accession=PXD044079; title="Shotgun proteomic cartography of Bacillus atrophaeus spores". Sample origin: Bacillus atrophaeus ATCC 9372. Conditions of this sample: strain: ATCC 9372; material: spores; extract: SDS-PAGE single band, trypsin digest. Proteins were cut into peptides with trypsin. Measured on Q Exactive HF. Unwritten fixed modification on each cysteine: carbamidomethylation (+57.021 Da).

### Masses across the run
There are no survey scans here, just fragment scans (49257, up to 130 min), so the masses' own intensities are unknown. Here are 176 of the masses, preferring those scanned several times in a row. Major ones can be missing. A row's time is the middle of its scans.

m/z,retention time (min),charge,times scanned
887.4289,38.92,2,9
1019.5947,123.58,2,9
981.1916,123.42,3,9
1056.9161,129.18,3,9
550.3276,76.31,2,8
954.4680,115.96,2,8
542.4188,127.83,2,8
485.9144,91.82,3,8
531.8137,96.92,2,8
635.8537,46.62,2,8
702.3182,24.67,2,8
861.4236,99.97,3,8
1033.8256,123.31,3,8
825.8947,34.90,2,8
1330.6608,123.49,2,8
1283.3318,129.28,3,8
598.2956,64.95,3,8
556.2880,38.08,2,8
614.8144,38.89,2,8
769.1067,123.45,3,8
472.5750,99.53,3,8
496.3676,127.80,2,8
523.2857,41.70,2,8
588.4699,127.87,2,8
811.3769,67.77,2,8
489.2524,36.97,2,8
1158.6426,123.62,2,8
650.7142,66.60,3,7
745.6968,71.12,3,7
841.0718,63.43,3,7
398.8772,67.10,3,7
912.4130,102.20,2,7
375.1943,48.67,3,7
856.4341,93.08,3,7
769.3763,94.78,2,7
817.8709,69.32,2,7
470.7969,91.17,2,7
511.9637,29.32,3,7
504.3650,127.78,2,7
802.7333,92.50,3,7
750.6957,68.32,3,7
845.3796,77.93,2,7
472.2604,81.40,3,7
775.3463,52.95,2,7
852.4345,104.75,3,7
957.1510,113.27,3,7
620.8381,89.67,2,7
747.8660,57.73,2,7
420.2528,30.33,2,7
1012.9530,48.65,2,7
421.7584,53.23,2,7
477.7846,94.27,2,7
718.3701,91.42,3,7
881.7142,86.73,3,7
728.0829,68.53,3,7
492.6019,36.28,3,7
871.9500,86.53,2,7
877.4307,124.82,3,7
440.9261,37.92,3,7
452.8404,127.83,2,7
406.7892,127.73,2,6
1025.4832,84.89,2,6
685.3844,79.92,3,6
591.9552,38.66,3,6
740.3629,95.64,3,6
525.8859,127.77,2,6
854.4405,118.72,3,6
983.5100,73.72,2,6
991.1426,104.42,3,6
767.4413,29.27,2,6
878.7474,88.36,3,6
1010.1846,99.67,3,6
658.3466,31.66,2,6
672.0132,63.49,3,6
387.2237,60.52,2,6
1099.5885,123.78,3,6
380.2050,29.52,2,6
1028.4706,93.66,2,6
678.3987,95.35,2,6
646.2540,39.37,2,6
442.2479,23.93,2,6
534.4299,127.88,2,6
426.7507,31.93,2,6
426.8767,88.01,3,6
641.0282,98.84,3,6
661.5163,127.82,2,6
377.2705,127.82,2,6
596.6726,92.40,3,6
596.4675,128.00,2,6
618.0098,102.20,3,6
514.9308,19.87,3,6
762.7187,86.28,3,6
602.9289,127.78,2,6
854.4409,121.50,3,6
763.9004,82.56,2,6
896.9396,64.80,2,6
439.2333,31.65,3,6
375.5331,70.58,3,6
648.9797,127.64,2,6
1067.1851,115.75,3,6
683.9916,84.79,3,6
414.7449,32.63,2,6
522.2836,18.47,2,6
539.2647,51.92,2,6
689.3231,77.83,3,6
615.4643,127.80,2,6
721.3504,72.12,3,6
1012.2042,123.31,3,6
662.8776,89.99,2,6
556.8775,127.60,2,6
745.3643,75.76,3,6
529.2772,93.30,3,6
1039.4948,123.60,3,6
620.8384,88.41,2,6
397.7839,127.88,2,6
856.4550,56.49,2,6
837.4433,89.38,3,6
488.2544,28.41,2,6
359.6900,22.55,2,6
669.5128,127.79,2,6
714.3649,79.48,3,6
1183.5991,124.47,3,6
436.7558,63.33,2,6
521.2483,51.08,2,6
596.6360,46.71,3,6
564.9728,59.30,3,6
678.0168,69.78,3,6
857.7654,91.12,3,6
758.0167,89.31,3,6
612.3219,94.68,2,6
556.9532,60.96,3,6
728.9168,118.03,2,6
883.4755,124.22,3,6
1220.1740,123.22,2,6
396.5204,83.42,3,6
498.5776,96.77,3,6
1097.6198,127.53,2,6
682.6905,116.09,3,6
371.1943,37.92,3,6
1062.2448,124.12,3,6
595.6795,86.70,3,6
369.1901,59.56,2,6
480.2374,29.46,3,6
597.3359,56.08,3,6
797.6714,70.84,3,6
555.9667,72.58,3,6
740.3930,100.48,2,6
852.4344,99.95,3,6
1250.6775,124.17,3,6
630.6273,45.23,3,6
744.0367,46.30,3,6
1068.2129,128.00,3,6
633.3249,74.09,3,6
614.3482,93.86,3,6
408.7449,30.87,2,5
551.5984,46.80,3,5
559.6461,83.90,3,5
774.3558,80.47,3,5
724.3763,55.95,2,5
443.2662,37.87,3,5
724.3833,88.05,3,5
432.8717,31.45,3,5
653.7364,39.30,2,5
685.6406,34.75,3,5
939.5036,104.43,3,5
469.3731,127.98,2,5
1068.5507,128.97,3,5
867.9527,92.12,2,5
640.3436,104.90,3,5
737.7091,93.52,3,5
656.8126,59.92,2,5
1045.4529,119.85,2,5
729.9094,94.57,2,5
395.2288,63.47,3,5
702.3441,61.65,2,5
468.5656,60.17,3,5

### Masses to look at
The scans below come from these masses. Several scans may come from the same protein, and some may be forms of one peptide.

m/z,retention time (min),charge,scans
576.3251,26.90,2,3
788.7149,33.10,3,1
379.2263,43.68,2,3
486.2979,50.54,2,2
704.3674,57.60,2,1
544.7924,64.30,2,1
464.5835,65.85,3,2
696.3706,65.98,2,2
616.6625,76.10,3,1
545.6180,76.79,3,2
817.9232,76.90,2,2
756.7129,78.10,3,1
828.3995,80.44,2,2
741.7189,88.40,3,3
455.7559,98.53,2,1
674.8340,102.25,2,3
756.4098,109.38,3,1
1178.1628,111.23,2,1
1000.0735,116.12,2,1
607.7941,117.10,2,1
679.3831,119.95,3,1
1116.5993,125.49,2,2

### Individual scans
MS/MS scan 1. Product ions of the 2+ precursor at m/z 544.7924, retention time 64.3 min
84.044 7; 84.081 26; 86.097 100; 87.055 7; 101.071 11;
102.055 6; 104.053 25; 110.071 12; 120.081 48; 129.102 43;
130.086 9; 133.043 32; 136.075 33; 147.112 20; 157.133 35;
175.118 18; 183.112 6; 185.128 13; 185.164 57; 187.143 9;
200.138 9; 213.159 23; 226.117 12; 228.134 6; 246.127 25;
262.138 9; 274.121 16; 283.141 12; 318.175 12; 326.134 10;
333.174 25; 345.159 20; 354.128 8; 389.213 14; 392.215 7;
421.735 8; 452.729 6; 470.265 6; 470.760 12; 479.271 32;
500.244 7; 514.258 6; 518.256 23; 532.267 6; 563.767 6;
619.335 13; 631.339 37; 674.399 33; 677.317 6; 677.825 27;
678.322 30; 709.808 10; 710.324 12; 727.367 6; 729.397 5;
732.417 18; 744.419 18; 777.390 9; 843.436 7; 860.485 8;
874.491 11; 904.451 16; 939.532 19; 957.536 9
Best match: ALCLIEANGK [almost certain, 99%]
Protein: Spore outer coat protein (BATR1942_03510, A0ABN3ZBU1)
Fragment ions:
86.097  imm L/I
129.102  y1-H2O
631.339  y6
157.133  a2
133.043  imm C(cam)
84.081  imm K-NH3
518.256  y5
345.159  b3
147.112  y1
744.419  y7
904.451  y8
389.213  y4
185.128  b2
318.175  y3
130.086  y1-NH3
84.044  imm E-H2O
500.244  y5-H2O
87.055  imm N
102.055  imm E
452.729  y8(2+)

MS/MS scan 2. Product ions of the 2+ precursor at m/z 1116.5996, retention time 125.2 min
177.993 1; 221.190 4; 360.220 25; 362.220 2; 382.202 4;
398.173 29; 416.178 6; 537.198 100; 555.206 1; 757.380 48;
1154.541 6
Best match: no peptide assigned

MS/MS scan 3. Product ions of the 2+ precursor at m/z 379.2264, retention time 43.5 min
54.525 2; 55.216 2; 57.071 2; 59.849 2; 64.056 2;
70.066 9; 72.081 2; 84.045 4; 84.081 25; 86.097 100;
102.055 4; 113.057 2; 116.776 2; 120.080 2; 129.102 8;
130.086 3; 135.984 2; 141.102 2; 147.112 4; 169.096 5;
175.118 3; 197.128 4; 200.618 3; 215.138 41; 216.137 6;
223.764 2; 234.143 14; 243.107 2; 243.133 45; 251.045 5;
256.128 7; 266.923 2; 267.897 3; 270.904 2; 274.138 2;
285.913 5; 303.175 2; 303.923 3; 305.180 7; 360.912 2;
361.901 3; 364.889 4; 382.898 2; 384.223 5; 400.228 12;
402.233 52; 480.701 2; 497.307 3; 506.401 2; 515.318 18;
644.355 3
Best match: LEIPASK [about even, 50%]; IEIPASK [about even, 50%]
The sequence fits with Ile and with Leu.
Protein: Small ribosomal subunit protein uS8 (rpsH, A0ABM5M3R0)
Fragment ions under the best match:
86.097  imm L/I
402.233  y4
243.133  b2
215.138  a2
84.081  imm K-NH3
515.318  y5
234.143  y2
70.066  imm P
129.102  y1-H2O
256.128  PAS internal
305.180  y3
216.137  y2-H2O
169.096  PA internal
384.223  y4-H2O
102.055  imm E
84.045  imm E-H2O
147.112  y1
497.307  y5-H2O
644.355  y6
130.086  y1-NH3
141.102  PA-CO internal

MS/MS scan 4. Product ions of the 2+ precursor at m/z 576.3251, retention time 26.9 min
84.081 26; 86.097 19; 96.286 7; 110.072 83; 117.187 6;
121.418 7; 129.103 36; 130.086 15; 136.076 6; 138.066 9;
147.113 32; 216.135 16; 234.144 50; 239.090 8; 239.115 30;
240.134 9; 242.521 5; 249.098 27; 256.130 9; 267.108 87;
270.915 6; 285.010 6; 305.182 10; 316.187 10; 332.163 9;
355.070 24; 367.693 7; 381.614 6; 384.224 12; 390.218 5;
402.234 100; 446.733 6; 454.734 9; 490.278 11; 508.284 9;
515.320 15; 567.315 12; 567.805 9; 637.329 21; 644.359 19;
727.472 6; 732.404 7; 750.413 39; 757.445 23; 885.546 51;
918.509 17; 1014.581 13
Best match: HEKLEIPASK [almost certain, 99%]
Protein: Small ribosomal subunit protein uS8 (rpsH, A0ABM5M3R0)
Fragment ions:
402.234  y4
267.108  b2
110.072  imm H
885.546  y8
234.144  y2
750.413  b6
129.103  y1-H2O
147.113  y1
239.115  a2
249.098  b2-H2O
84.081  imm K-NH3
757.445  y7
637.329  b5
86.097  imm L/I
644.359  y6
918.509  b8
216.135  y2-H2O
130.086  y1-NH3
515.320  y5
1014.581  y9
384.224  y4-H2O
567.315  precursor-H2O(2+)
490.278  b4-H2O
305.182  y3
256.130  PAS internal
567.805  precursor-NH3(2+)
508.284  b4
732.404  b6-H2O

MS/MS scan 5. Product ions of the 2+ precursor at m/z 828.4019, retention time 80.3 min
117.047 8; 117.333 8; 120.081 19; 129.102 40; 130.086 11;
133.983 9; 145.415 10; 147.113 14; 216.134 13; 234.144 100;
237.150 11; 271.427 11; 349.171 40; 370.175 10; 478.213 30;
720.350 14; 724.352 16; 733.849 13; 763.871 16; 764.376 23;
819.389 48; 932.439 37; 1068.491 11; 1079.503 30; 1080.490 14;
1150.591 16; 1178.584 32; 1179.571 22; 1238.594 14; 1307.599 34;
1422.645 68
Best match: EGFVRDVEFVEDSK [almost certain, 99%]
Protein: Small ribosomal subunit protein uS8 (rpsH, A0ABM5M3R0)
Fragment ions:
234.144  y2
1422.645  b12
819.389  precursor-H2O(2+)
349.171  y3
129.102  y1-H2O
932.439  b8
1178.584  b10
478.213  y4
1079.503  b9
764.376  y13(2+) iso1
120.081  imm F
724.352  y6
1150.591  a10
763.871  y13(2+)
147.113  y1
216.134  y2-H2O
130.086  y1-NH3

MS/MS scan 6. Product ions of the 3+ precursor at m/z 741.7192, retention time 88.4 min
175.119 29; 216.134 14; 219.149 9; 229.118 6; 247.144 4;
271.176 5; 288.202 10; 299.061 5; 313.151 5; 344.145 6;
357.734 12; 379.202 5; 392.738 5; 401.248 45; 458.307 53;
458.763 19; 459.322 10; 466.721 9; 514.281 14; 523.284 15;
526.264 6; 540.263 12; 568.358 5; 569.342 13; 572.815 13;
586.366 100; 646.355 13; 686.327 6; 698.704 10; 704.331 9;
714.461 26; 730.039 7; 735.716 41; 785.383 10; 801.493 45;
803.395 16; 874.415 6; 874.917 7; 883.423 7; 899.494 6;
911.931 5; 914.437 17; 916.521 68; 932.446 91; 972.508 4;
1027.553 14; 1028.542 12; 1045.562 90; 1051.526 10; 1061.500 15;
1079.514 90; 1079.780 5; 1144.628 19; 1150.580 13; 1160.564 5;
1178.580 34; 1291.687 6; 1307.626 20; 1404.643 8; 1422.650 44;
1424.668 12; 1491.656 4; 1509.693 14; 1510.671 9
Compared with scan 5, this peptide measures about 567.35 Da heavier. Shared peaks include scan 5's b8, b9, b10 and b12. Moved by the same mass: scan 5's y1 to 714.461 (y6 here), y2 to 801.493 (y7 here), y3 to 916.521 (y8 here), y4 to 1045.562 (y9 here), y6 to 1291.687 (y11 here).
Best match: EGFVRDVEFVEDSKQGIIR [almost certain, 99%]
Protein: Small ribosomal subunit protein uS8 (rpsH, A0ABM5M3R0)
Fragment ions:
586.366  y5
932.446  b8
1045.562  y9
1079.514  b9
916.521  y8
458.307  y4
401.248  y7(2+)
801.493  y7
1422.650  b12
735.716  precursor-H2O(3+)
1178.580  b10
175.119  y1
714.461  y6
1307.626  b11
458.763  y8(2+)
1144.628  y10
914.437  b8-H2O
803.395  b7
523.284  y9(2+)
1061.500  b9-H2O
216.134  SK internal
1027.553  y9-H2O
514.281  y9-H2O(2+)
1509.693  b13
1150.580  a10
572.815  y10(2+)
569.342  y5-NH3
646.355  y11(2+)
1028.542  y9-NH3
357.734  y6(2+)
540.263  b9(2+)
288.202  y2
698.704  y18(3+)
704.331  b6
219.149  FV-CO internal
466.721  b8(2+)
1404.643  b12-H2O
874.917  b15-H2O(2+) iso1
883.423  b15(2+)
344.145  DVE internal
229.118  VE internal
1291.687  y11
686.327  b6-H2O
899.494  y8-NH3
874.415  b15-H2O(2+)
392.738  y7-NH3(2+)
1160.564  b10-H2O
271.176  y2-NH3
911.931  b16(2+)
247.144  FV internal

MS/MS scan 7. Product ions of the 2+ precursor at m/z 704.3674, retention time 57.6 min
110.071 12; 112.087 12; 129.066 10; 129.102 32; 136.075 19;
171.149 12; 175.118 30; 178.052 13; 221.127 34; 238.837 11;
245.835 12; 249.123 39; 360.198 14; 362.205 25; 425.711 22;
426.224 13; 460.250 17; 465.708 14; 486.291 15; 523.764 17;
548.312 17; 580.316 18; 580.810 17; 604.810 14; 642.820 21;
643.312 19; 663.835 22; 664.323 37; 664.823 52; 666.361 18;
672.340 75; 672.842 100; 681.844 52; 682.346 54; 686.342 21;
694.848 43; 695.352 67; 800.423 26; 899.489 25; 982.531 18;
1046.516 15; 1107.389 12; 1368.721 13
Best match: TFIM(ox)VKPDGVER [almost certain, 99%]
Protein: Nucleoside diphosphate kinase (ndk, A0ABM5LXW5)
Fragment ions:
695.352  precursor-H2O(2+)
249.123  b2
221.127  a2
175.118  y1
800.423  y7
899.489  y8
362.205  b3
580.316  y10(2+)
982.531  y9-CH4SO
460.250  y4
548.312  y10-CH4SO(2+)
523.764  y9(2+)
1046.516  y9
360.198  b6-NH3(2+)
112.087  imm R-NH3

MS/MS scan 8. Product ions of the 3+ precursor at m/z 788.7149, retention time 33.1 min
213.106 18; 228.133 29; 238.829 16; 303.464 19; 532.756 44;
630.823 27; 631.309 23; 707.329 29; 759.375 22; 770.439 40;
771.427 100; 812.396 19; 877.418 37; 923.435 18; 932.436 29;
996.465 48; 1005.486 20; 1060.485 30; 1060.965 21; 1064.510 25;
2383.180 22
Best match: GAVQQQEAQQHEGTLQQQEAR [about even, 60%]
Protein: Spore outer coat protein (BATR1942_03510, A0ABN3ZBU1), if the peptide is right
Fragment ions:
996.465  y17-NH3(2+)
1060.485  y18-NH3(2+)
932.436  y16-NH3(2+)
228.133  b3
631.309  y5
759.375  y6
812.396  b8
923.435  b9-NH3

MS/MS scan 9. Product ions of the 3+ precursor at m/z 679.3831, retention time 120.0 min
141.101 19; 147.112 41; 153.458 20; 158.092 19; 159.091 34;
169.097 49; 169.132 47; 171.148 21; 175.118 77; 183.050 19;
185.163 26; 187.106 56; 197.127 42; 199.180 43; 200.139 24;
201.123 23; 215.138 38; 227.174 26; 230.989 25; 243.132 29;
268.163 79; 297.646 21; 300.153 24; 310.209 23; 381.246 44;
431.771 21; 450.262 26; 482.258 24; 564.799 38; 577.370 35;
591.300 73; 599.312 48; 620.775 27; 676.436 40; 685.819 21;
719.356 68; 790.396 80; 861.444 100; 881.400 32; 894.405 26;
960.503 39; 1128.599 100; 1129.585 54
Best match: DVPVAILTVPAVAAQSITDR [highly likely, 90%]
Protein: Redox-sensing transcriptional repressor Rex (rex, A0ABM5LTB1)
Fragment ions:
861.444  y8
1128.599  y11
790.396  y7
268.163  PVA internal
175.118  y1
591.300  y5
719.356  y6
187.106  a2
381.246  PVAI internal
960.503  y9
564.799  y11(2+)
482.258  b5
158.092  y1-NH3

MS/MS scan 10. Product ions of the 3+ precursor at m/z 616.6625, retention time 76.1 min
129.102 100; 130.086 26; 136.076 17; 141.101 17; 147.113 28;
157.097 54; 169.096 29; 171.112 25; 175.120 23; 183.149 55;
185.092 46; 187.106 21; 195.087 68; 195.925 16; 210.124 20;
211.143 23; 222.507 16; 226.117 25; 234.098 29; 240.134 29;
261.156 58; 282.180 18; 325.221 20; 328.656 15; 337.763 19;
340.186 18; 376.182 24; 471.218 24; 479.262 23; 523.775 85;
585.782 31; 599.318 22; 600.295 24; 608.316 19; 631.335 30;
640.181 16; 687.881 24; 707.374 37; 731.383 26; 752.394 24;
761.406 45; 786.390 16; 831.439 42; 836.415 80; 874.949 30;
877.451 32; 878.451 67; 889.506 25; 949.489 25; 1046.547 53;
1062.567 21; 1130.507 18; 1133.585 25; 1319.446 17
Best match: VSSAELSDAVKVDSATIR [highly likely, 90%]
Protein: Redox-sensing transcriptional repressor Rex (rex, A0ABM5LTB1)
Fragment ions:
761.406  y7
831.439  y16(2+)
874.949  y17(2+)
631.335  y12(2+)
169.096  b2-H2O
889.506  y8
752.394  y14(2+)
687.881  y13(2+)
175.120  y1
187.106  b2

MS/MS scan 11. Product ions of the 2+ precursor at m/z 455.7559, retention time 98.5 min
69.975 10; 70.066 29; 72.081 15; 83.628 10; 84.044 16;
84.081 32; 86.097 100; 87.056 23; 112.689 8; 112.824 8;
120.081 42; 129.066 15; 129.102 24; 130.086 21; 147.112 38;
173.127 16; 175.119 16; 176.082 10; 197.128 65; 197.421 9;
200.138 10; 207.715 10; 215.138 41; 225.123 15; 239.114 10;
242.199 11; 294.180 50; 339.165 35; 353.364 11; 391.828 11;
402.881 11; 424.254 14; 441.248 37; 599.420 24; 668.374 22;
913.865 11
Best match: EINIFFK [highly likely, 95%]
Protein: Nucleoside diphosphate kinase (ndk, A0ABM5LXW5)
Fragment ions:
86.097  imm L/I
294.180  y2
120.081  imm F
215.138  a2
147.112  y1
441.248  y3
339.165  b3-H2O
84.081  imm K-NH3
129.102  y1-H2O
87.056  imm N
668.374  y5
130.086  y1-NH3
84.044  imm E-H2O
225.123  b2-H2O

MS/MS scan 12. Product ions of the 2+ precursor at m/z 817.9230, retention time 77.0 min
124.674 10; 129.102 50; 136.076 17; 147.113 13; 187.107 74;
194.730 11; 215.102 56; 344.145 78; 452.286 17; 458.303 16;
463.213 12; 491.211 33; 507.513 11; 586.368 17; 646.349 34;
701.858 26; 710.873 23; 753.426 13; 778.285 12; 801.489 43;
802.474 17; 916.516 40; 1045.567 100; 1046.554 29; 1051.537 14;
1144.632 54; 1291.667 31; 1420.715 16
Compared with scan 6, the neutral mass is about 588.30 Da lighter. The peaks in common include that scan's y4, y5, y7, y8, y9, y10 and y11(2+). Shifted by that mass: that scan's b8 to 344.145 (b3 here), b9 to 491.211 (b4 here).
Best match: DVEFVEDSKQGIIR [almost certain, 99%]
Protein: Small ribosomal subunit protein uS8 (rpsH, A0ABM5M3R0)
Fragment ions:
1045.567  y9
344.145  b3
187.107  a2
215.102  b2
1144.632  y10
801.489  y7
916.516  y8
646.349  y11(2+)
491.211  b4
701.858  y12-H2O(2+)
710.873  y12(2+)
586.368  y5
458.303  y4
1420.715  y12
463.213  a4

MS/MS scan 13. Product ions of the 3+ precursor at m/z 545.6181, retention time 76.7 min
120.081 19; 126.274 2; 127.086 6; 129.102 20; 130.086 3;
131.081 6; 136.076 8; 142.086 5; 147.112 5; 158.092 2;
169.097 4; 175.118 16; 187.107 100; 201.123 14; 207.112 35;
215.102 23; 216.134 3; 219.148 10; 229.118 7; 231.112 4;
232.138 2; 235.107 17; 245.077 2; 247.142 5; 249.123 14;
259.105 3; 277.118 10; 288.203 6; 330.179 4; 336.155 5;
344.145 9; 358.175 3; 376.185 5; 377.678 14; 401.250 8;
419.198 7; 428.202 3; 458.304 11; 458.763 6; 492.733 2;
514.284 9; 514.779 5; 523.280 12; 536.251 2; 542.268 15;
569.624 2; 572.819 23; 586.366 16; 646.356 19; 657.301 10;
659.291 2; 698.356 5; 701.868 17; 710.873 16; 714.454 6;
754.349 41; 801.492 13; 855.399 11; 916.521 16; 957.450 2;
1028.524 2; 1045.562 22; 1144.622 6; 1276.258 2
Same neutral mass as scan 12, at another charge and at about the same time. Recurring here: scan 12's y4, y5, y7, y8, y9, y10, y11(2+) and y12(2+).
Best match: DVEFVEDSKQGIIR [almost certain, 99%]
Protein: Small ribosomal subunit protein uS8 (rpsH, A0ABM5M3R0)
Fragment ions:
187.107  a2
215.102  b2
572.819  y10(2+)
1045.562  y9
120.081  imm F
646.356  y11(2+)
701.868  y12-H2O(2+)
916.521  y8
586.366  y5
175.118  y1
710.873  y12(2+)
201.123  VE-CO internal
249.123  EF-CO internal
801.492  y7
523.280  y9(2+)
458.304  y4
219.148  FV-CO internal
277.118  EF internal
514.284  y9-H2O(2+)
344.145  b3
401.250  y7(2+)
229.118  VE internal
1144.622  y10
714.454  y6
458.763  y8(2+)
288.203  y2
376.185  VEF internal
247.142  FV internal
358.175  VEF-H2O internal
259.105  EF-H2O internal
216.134  SK internal
158.092  y1-NH3
245.077  ED internal

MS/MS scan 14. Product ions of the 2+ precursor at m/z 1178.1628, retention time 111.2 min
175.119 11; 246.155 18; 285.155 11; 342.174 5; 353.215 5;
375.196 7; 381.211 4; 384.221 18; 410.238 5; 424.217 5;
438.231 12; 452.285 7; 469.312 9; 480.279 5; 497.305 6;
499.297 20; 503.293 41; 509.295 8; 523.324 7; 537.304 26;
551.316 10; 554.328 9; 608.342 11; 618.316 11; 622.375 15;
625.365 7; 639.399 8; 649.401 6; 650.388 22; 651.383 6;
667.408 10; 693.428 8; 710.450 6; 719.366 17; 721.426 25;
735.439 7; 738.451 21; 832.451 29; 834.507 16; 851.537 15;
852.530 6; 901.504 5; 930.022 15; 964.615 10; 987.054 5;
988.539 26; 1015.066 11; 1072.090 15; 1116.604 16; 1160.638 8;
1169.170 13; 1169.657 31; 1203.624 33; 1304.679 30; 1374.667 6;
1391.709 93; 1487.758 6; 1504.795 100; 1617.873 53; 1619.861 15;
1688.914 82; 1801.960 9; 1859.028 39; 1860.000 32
Best match: VLNGLGIAILSTSQGVLTDKEAR [almost certain, 99%]
Protein: Small ribosomal subunit protein uS8 (rpsH, A0ABM5M3R0)
Fragment ions:
1504.795  y14
1391.709  y13
1688.914  y16
1617.873  y15
503.293  y4
1859.028  y18
1203.624  y11
1169.657  precursor-NH3(2+)
1304.679  y12
832.451  y7
537.304  b6-NH3
988.539  y9
721.426  b8-NH3
650.388  b7-NH3
738.451  b8
384.221  b4
246.155  y2
719.366  y6
834.507  b9-NH3
1116.604  y10
851.537  b9
930.022  y18(2+)
1072.090  y21(2+)
1169.170  precursor-H2O(2+)
1015.066  y20(2+)
175.119  y1
285.155  LNG internal
618.316  y5
964.615  b10
667.408  b7
469.312  a5
554.328  b6
375.196  y3
497.305  b5
1374.667  y13-NH3
1487.758  y14-NH3
710.450  a8
649.401  b7-H2O
342.174  NGLG internal
480.279  b5-NH3
901.504  y17(2+)

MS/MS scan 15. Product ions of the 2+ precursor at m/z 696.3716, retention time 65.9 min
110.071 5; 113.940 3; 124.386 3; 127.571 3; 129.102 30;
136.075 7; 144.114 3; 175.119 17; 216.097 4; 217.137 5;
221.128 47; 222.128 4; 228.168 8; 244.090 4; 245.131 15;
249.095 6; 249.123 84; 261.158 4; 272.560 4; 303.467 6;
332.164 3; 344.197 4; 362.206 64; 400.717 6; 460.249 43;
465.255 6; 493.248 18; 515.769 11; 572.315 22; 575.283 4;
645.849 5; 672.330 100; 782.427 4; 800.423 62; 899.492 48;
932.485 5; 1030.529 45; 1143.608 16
Compared with scan 7, the neutral mass is about 15.99 Da lighter. Recurring here: scan 7's b2, b3, y1, y4, y7 and y8. Moved by the same mass, divided by the ion's charge: scan 7's y9 to 1030.529, y9(2+) to 515.769, y10(2+) to 572.315.
Best match: TFIMVKPDGVER [almost certain, 99%]
Protein: Nucleoside diphosphate kinase (ndk, A0ABM5LXW5)
Fragment ions:
672.330  y6
249.123  b2
362.206  b3
800.423  y7
899.492  y8
221.128  a2
1030.529  y9
460.249  y4
572.315  y10(2+)
493.248  b4
175.119  y1
1143.608  y10
245.131  IM internal
515.769  y9(2+)
228.168  VK internal
400.717  y7(2+)
465.255  a4
932.485  b8
217.137  IM-CO internal
645.849  y11(2+)
575.283  y5
782.427  y7-H2O
261.158  FI internal
344.197  b3-H2O

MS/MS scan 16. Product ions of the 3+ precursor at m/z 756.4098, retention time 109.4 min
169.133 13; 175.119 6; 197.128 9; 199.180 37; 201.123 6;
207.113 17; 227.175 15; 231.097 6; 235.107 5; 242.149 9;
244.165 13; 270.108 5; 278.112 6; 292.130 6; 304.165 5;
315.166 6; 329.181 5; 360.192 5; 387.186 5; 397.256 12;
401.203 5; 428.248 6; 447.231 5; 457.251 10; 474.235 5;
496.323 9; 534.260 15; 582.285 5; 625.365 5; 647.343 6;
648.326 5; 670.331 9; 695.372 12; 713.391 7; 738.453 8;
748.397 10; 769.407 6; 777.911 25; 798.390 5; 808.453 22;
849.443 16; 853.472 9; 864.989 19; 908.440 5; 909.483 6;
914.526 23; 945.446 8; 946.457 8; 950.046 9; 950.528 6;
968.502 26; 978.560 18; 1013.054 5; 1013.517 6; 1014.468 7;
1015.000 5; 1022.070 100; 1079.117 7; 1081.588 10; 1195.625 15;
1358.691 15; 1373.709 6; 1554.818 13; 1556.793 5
Best match: IGTEVGGVPVYNLDDLEVHIK [highly likely, 90%]
Protein: Redox-sensing transcriptional repressor Rex (rex, A0ABM5LTB1)
Fragment ions:
968.502  y8
777.911  y13(2+)
1358.691  y11
1195.625  y10
1554.818  y13
244.165  a3
695.372  b8-H2O
397.256  y3
1081.588  y9
496.323  y4
853.472  y7
738.453  y6
713.391  b8
769.407  y13-NH3(2+)
360.192  PVY internal
474.235  PVYN internal
625.365  y5
401.203  b4
387.186  GTEV internal

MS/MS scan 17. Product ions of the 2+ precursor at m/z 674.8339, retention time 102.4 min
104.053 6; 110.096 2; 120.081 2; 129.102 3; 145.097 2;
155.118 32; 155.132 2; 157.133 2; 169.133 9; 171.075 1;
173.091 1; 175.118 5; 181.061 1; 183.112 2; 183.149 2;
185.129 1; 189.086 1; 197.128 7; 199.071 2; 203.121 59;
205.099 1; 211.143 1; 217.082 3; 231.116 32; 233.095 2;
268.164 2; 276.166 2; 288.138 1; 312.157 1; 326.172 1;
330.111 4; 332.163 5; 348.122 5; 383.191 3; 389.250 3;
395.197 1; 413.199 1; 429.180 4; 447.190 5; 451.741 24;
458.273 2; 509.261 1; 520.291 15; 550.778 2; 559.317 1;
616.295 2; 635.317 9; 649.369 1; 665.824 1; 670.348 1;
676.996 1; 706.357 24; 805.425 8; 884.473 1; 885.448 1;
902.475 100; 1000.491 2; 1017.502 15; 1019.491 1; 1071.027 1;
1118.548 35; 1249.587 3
Best match: VMTDPVADMLTR [almost certain, 99%]
Protein: Small ribosomal subunit protein uS8 (rpsH, A0ABM5M3R0)
Fragment ions:
902.475  y8
203.121  a2
1118.548  y10
231.116  b2
451.741  y8(2+)
706.357  y6
1017.502  y9
520.291  y4
635.317  y5
169.133  PV-CO internal
805.425  y7
197.128  PV internal
104.053  imm M
332.163  b3
175.118  y1
348.122  MTD internal
447.190  b4
429.180  b4-H2O
330.111  MTD-H2O internal
217.082  TD internal
383.191  DPVA internal
1249.587  y11
389.250  y3
276.166  y2
233.095  MT internal
199.071  TD-H2O internal
550.778  y10-H2O(2+)
616.295  y11-H2O(2+)
268.164  PVA internal
312.157  DPV internal
885.448  y8-NH3
205.099  MT-CO internal
189.086  TD-CO internal
665.824  precursor-H2O(2+)

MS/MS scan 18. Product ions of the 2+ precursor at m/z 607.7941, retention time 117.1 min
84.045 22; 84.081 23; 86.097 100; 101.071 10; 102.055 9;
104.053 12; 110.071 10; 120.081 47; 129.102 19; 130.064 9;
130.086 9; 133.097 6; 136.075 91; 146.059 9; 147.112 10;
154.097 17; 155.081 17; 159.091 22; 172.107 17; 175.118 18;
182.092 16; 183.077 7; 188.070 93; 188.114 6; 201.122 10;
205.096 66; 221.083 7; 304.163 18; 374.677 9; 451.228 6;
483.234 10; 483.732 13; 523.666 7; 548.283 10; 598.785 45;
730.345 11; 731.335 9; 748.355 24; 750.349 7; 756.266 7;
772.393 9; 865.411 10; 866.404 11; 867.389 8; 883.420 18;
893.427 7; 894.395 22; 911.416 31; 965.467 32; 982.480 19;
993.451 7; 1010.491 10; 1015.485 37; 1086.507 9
Best match: QAGGEVLAYVW and a sodium ion in place of a proton (+21.982 Da), position not fixed by the fragments [highly likely, 90%]
Protein: Small ribosomal subunit protein uS8 (rpsH, A0ABM5M3R0)
Fragment ions:
86.097  imm L/I
136.075  imm Y
205.096  y1
598.785  precursor-H2O(2+)
1015.485  y9
911.416  b9
748.355  b8
894.395  b9-NH3
84.045  imm Q-NH3
159.091  imm W
883.420  y7-H2O
304.163  y2
172.107  a2
182.092  b2-H2O
730.345  b8-H2O
101.071  a1
1010.491  b10
1086.507  y10
731.335  b8-NH3
183.077  b2-NH3
993.451  b10-NH3

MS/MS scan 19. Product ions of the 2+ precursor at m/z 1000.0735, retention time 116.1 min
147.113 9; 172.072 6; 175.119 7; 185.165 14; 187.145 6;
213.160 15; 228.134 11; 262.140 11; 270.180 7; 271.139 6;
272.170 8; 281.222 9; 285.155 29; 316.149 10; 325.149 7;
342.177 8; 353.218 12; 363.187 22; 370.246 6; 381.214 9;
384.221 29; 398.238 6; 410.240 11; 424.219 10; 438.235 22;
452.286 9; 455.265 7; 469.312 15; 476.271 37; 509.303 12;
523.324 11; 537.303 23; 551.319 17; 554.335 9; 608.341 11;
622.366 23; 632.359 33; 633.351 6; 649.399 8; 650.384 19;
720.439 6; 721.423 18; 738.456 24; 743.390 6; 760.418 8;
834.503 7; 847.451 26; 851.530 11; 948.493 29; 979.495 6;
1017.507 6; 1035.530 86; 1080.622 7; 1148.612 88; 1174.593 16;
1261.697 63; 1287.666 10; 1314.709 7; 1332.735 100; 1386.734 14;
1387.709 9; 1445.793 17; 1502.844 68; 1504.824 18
Against scan 14, the neutral mass is about 356.18 Da lighter. The peaks in common include scan 14's b4, b6, b8 and b9. Shifted by that mass: that scan's y4 to 147.113 (y1 here), y5 to 262.140 (y2 here), y6 to 363.187 (y3 here), y7 to 476.271 (y4 here), y9 to 632.359 (y6 here).
Best match: VLNGLGIAILSTSQGVLTDK [almost certain, 99%]
Protein: Small ribosomal subunit protein uS8 (rpsH, A0ABM5M3R0)
Fragment ions:
1332.735  y13
1148.612  y11
1035.530  y10
1502.844  y15
1261.697  y12
476.271  y4
632.359  y6
285.155  LNG internal
948.493  y9
384.221  b4
847.451  y8
738.456  b8
537.303  b6-NH3
363.187  y3
650.384  b7-NH3
721.423  b8-NH3
213.160  b2
185.165  a2
851.530  b9
262.140  y2
228.134  LN internal
554.335  b6
147.113  y1
649.399  b7-H2O
342.177  NGLG internal
760.418  y7
834.503  b9-NH3
270.180  GVL internal
1314.709  y13-H2O
720.439  b8-H2O
398.238  LNGL internal
743.390  y7-NH3
1017.507  y10-H2O
172.072  NG internal

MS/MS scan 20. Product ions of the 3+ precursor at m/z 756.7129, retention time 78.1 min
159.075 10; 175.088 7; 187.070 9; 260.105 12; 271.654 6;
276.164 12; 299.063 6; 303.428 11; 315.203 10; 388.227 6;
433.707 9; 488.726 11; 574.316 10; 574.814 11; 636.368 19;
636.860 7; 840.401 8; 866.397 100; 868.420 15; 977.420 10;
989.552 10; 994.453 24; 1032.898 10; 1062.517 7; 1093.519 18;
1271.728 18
Best match: DADKKPLMYIVQPNYSETR [highly likely, 90%]
Protein: Spore outer coat protein (BATR1942_03510, A0ABN3ZBU1)
Fragment ions:
866.397  y7
994.453  y8
1093.519  y9
276.164  y2
488.726  y8-H2O(2+)
977.420  y8-NH3
159.075  a2
433.707  y7(2+)
187.070  b2
1062.517  b9

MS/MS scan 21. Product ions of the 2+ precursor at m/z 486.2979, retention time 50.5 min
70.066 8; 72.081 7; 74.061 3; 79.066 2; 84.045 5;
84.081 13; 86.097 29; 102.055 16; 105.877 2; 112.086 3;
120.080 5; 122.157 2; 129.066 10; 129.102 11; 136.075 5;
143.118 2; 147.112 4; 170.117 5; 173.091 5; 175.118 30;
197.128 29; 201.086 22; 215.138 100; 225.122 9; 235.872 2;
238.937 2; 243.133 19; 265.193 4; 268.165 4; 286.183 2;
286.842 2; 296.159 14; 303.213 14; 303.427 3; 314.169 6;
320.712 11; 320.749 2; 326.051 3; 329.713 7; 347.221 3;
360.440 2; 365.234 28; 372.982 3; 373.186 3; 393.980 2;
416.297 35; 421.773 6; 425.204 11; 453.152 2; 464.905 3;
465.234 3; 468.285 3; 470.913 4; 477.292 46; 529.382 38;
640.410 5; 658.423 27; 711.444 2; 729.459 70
Best match: EIAEILKR [almost certain, 99%]
Protein: Small ribosomal subunit protein uS8 (rpsH, A0ABM5M3R0)
Fragment ions:
215.138  a2
729.459  y6
477.292  precursor-H2O(2+)
529.382  y4
416.297  y3
175.118  y1
86.097  imm L/I
365.234  y6(2+)
658.423  y5
201.086  AE internal
243.133  b2
102.055  a1
296.159  b3-H2O
303.213  y2
84.081  imm K-NH3
320.712  y5-H2O(2+)
425.204  b4-H2O
225.122  b2-H2O
329.713  y5(2+)
314.169  b3
421.773  y7(2+)
173.091  AE-CO internal
640.410  y5-H2O
84.045  imm E-H2O
265.193  y4(2+)
112.086  imm R-NH3
711.444  y6-H2O
286.183  y2-NH3

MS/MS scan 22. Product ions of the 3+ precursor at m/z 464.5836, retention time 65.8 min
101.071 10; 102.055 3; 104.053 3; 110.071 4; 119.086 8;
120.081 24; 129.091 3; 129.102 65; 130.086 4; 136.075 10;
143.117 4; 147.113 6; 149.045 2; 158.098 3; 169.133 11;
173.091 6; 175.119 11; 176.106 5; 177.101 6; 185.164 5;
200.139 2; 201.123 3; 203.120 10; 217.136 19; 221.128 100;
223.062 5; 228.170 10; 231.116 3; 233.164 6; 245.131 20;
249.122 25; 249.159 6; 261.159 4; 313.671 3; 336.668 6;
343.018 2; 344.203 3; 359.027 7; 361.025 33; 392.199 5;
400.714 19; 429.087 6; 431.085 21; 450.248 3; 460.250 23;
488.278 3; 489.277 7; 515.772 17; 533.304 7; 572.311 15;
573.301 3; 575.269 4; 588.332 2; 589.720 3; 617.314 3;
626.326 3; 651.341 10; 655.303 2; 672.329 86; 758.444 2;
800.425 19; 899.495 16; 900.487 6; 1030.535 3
Same neutral mass as scan 15, in a different charge state and at about the same time. Shared peaks include that scan's y5, y6, y7, y7(2+), y8, y9, y9(2+) and y10(2+).
Best match: TFIMVKPDGVER [almost certain, 99%]
Protein: Nucleoside diphosphate kinase (ndk, A0ABM5LXW5)
Fragment ions:
221.128  a2
672.329  y6
249.122  b2
120.081  imm F
460.250  y4
245.131  IM internal
400.714  y7(2+)
217.136  IM-CO internal
800.425  y7
515.772  y9(2+)
899.495  y8
572.311  y10(2+)
175.119  y1
228.170  VK internal
336.668  y6(2+)
233.164  FI-CO internal
392.199  y7-NH3(2+)
575.269  y5
261.159  FI internal
450.248  y8(2+)
104.053  imm M
1030.535  y9
102.055  imm E
231.116  b2-H2O
655.303  y6-NH3

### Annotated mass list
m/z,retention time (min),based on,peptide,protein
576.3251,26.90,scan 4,HEKLEIPASK,rpsH
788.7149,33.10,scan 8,GAVQQQEAQQHEGTLQQQEAR (uncertain),"Spore outer coat protein (A0ABN3ZBU1), if the peptide is right"
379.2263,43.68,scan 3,LEIPASK (I or L uncertain),rpsH
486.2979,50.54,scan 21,EIAEILKR,rpsH
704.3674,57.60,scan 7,TFIM(ox)VKPDGVER,ndk
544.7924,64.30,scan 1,ALCLIEANGK,Spore outer coat protein (A0ABN3ZBU1)
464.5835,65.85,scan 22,TFIMVKPDGVER,ndk
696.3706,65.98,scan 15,TFIMVKPDGVER,ndk
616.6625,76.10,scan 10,VSSAELSDAVKVDSATIR,rex
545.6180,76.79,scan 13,DVEFVEDSKQGIIR,rpsH
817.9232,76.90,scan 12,DVEFVEDSKQGIIR,rpsH
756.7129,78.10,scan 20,DADKKPLMYIVQPNYSETR,Spore outer coat protein (A0ABN3ZBU1)
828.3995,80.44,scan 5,EGFVRDVEFVEDSK,rpsH
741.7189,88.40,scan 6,EGFVRDVEFVEDSKQGIIR,rpsH
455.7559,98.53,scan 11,EINIFFK,ndk
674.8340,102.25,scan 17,VMTDPVADMLTR,rpsH
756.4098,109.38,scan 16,IGTEVGGVPVYNLDDLEVHIK,rex
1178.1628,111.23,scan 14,VLNGLGIAILSTSQGVLTDKEAR,rpsH
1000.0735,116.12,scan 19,VLNGLGIAILSTSQGVLTDK,rpsH
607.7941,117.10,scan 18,"QAGGEVLAYVW and a sodium ion in place of a proton (+21.982 Da), position not fixed by the fragments",rpsH
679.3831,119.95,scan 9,DVPVAILTVPAVAAQSITDR,rex
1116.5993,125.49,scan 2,unlabelled,-

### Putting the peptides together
- Scans 1 and 20: 2 peptides of Spore outer coat protein (BATR1942_03510, A0ABN3ZBU1). These scans cover residues 7-25 and 212-221 of its 261 residues. Scan 8 may belong here too.
- Scans 3, 4, 5, 6, 12, 13, 14, 17, 18, 19 and 21: 10 peptides of Small ribosomal subunit protein uS8 (rpsH, A0ABM5M3R0). These scans cover residues 2-13, 22-31, 35-61, 97-119 and 122-132 of its 132 residues.
- Scans 7, 11, 15 and 22: 2 peptides of Nucleoside diphosphate kinase (ndk, A0ABM5LXW5). These scans cover residues 4-15 and 126-132 of its 148 residues.
- Scans 9, 10 and 16: 3 peptides of Redox-sensing transcriptional repressor Rex (rex, A0ABM5LTB1). These scans cover residues 34-51 and 124-164 of its 215 residues.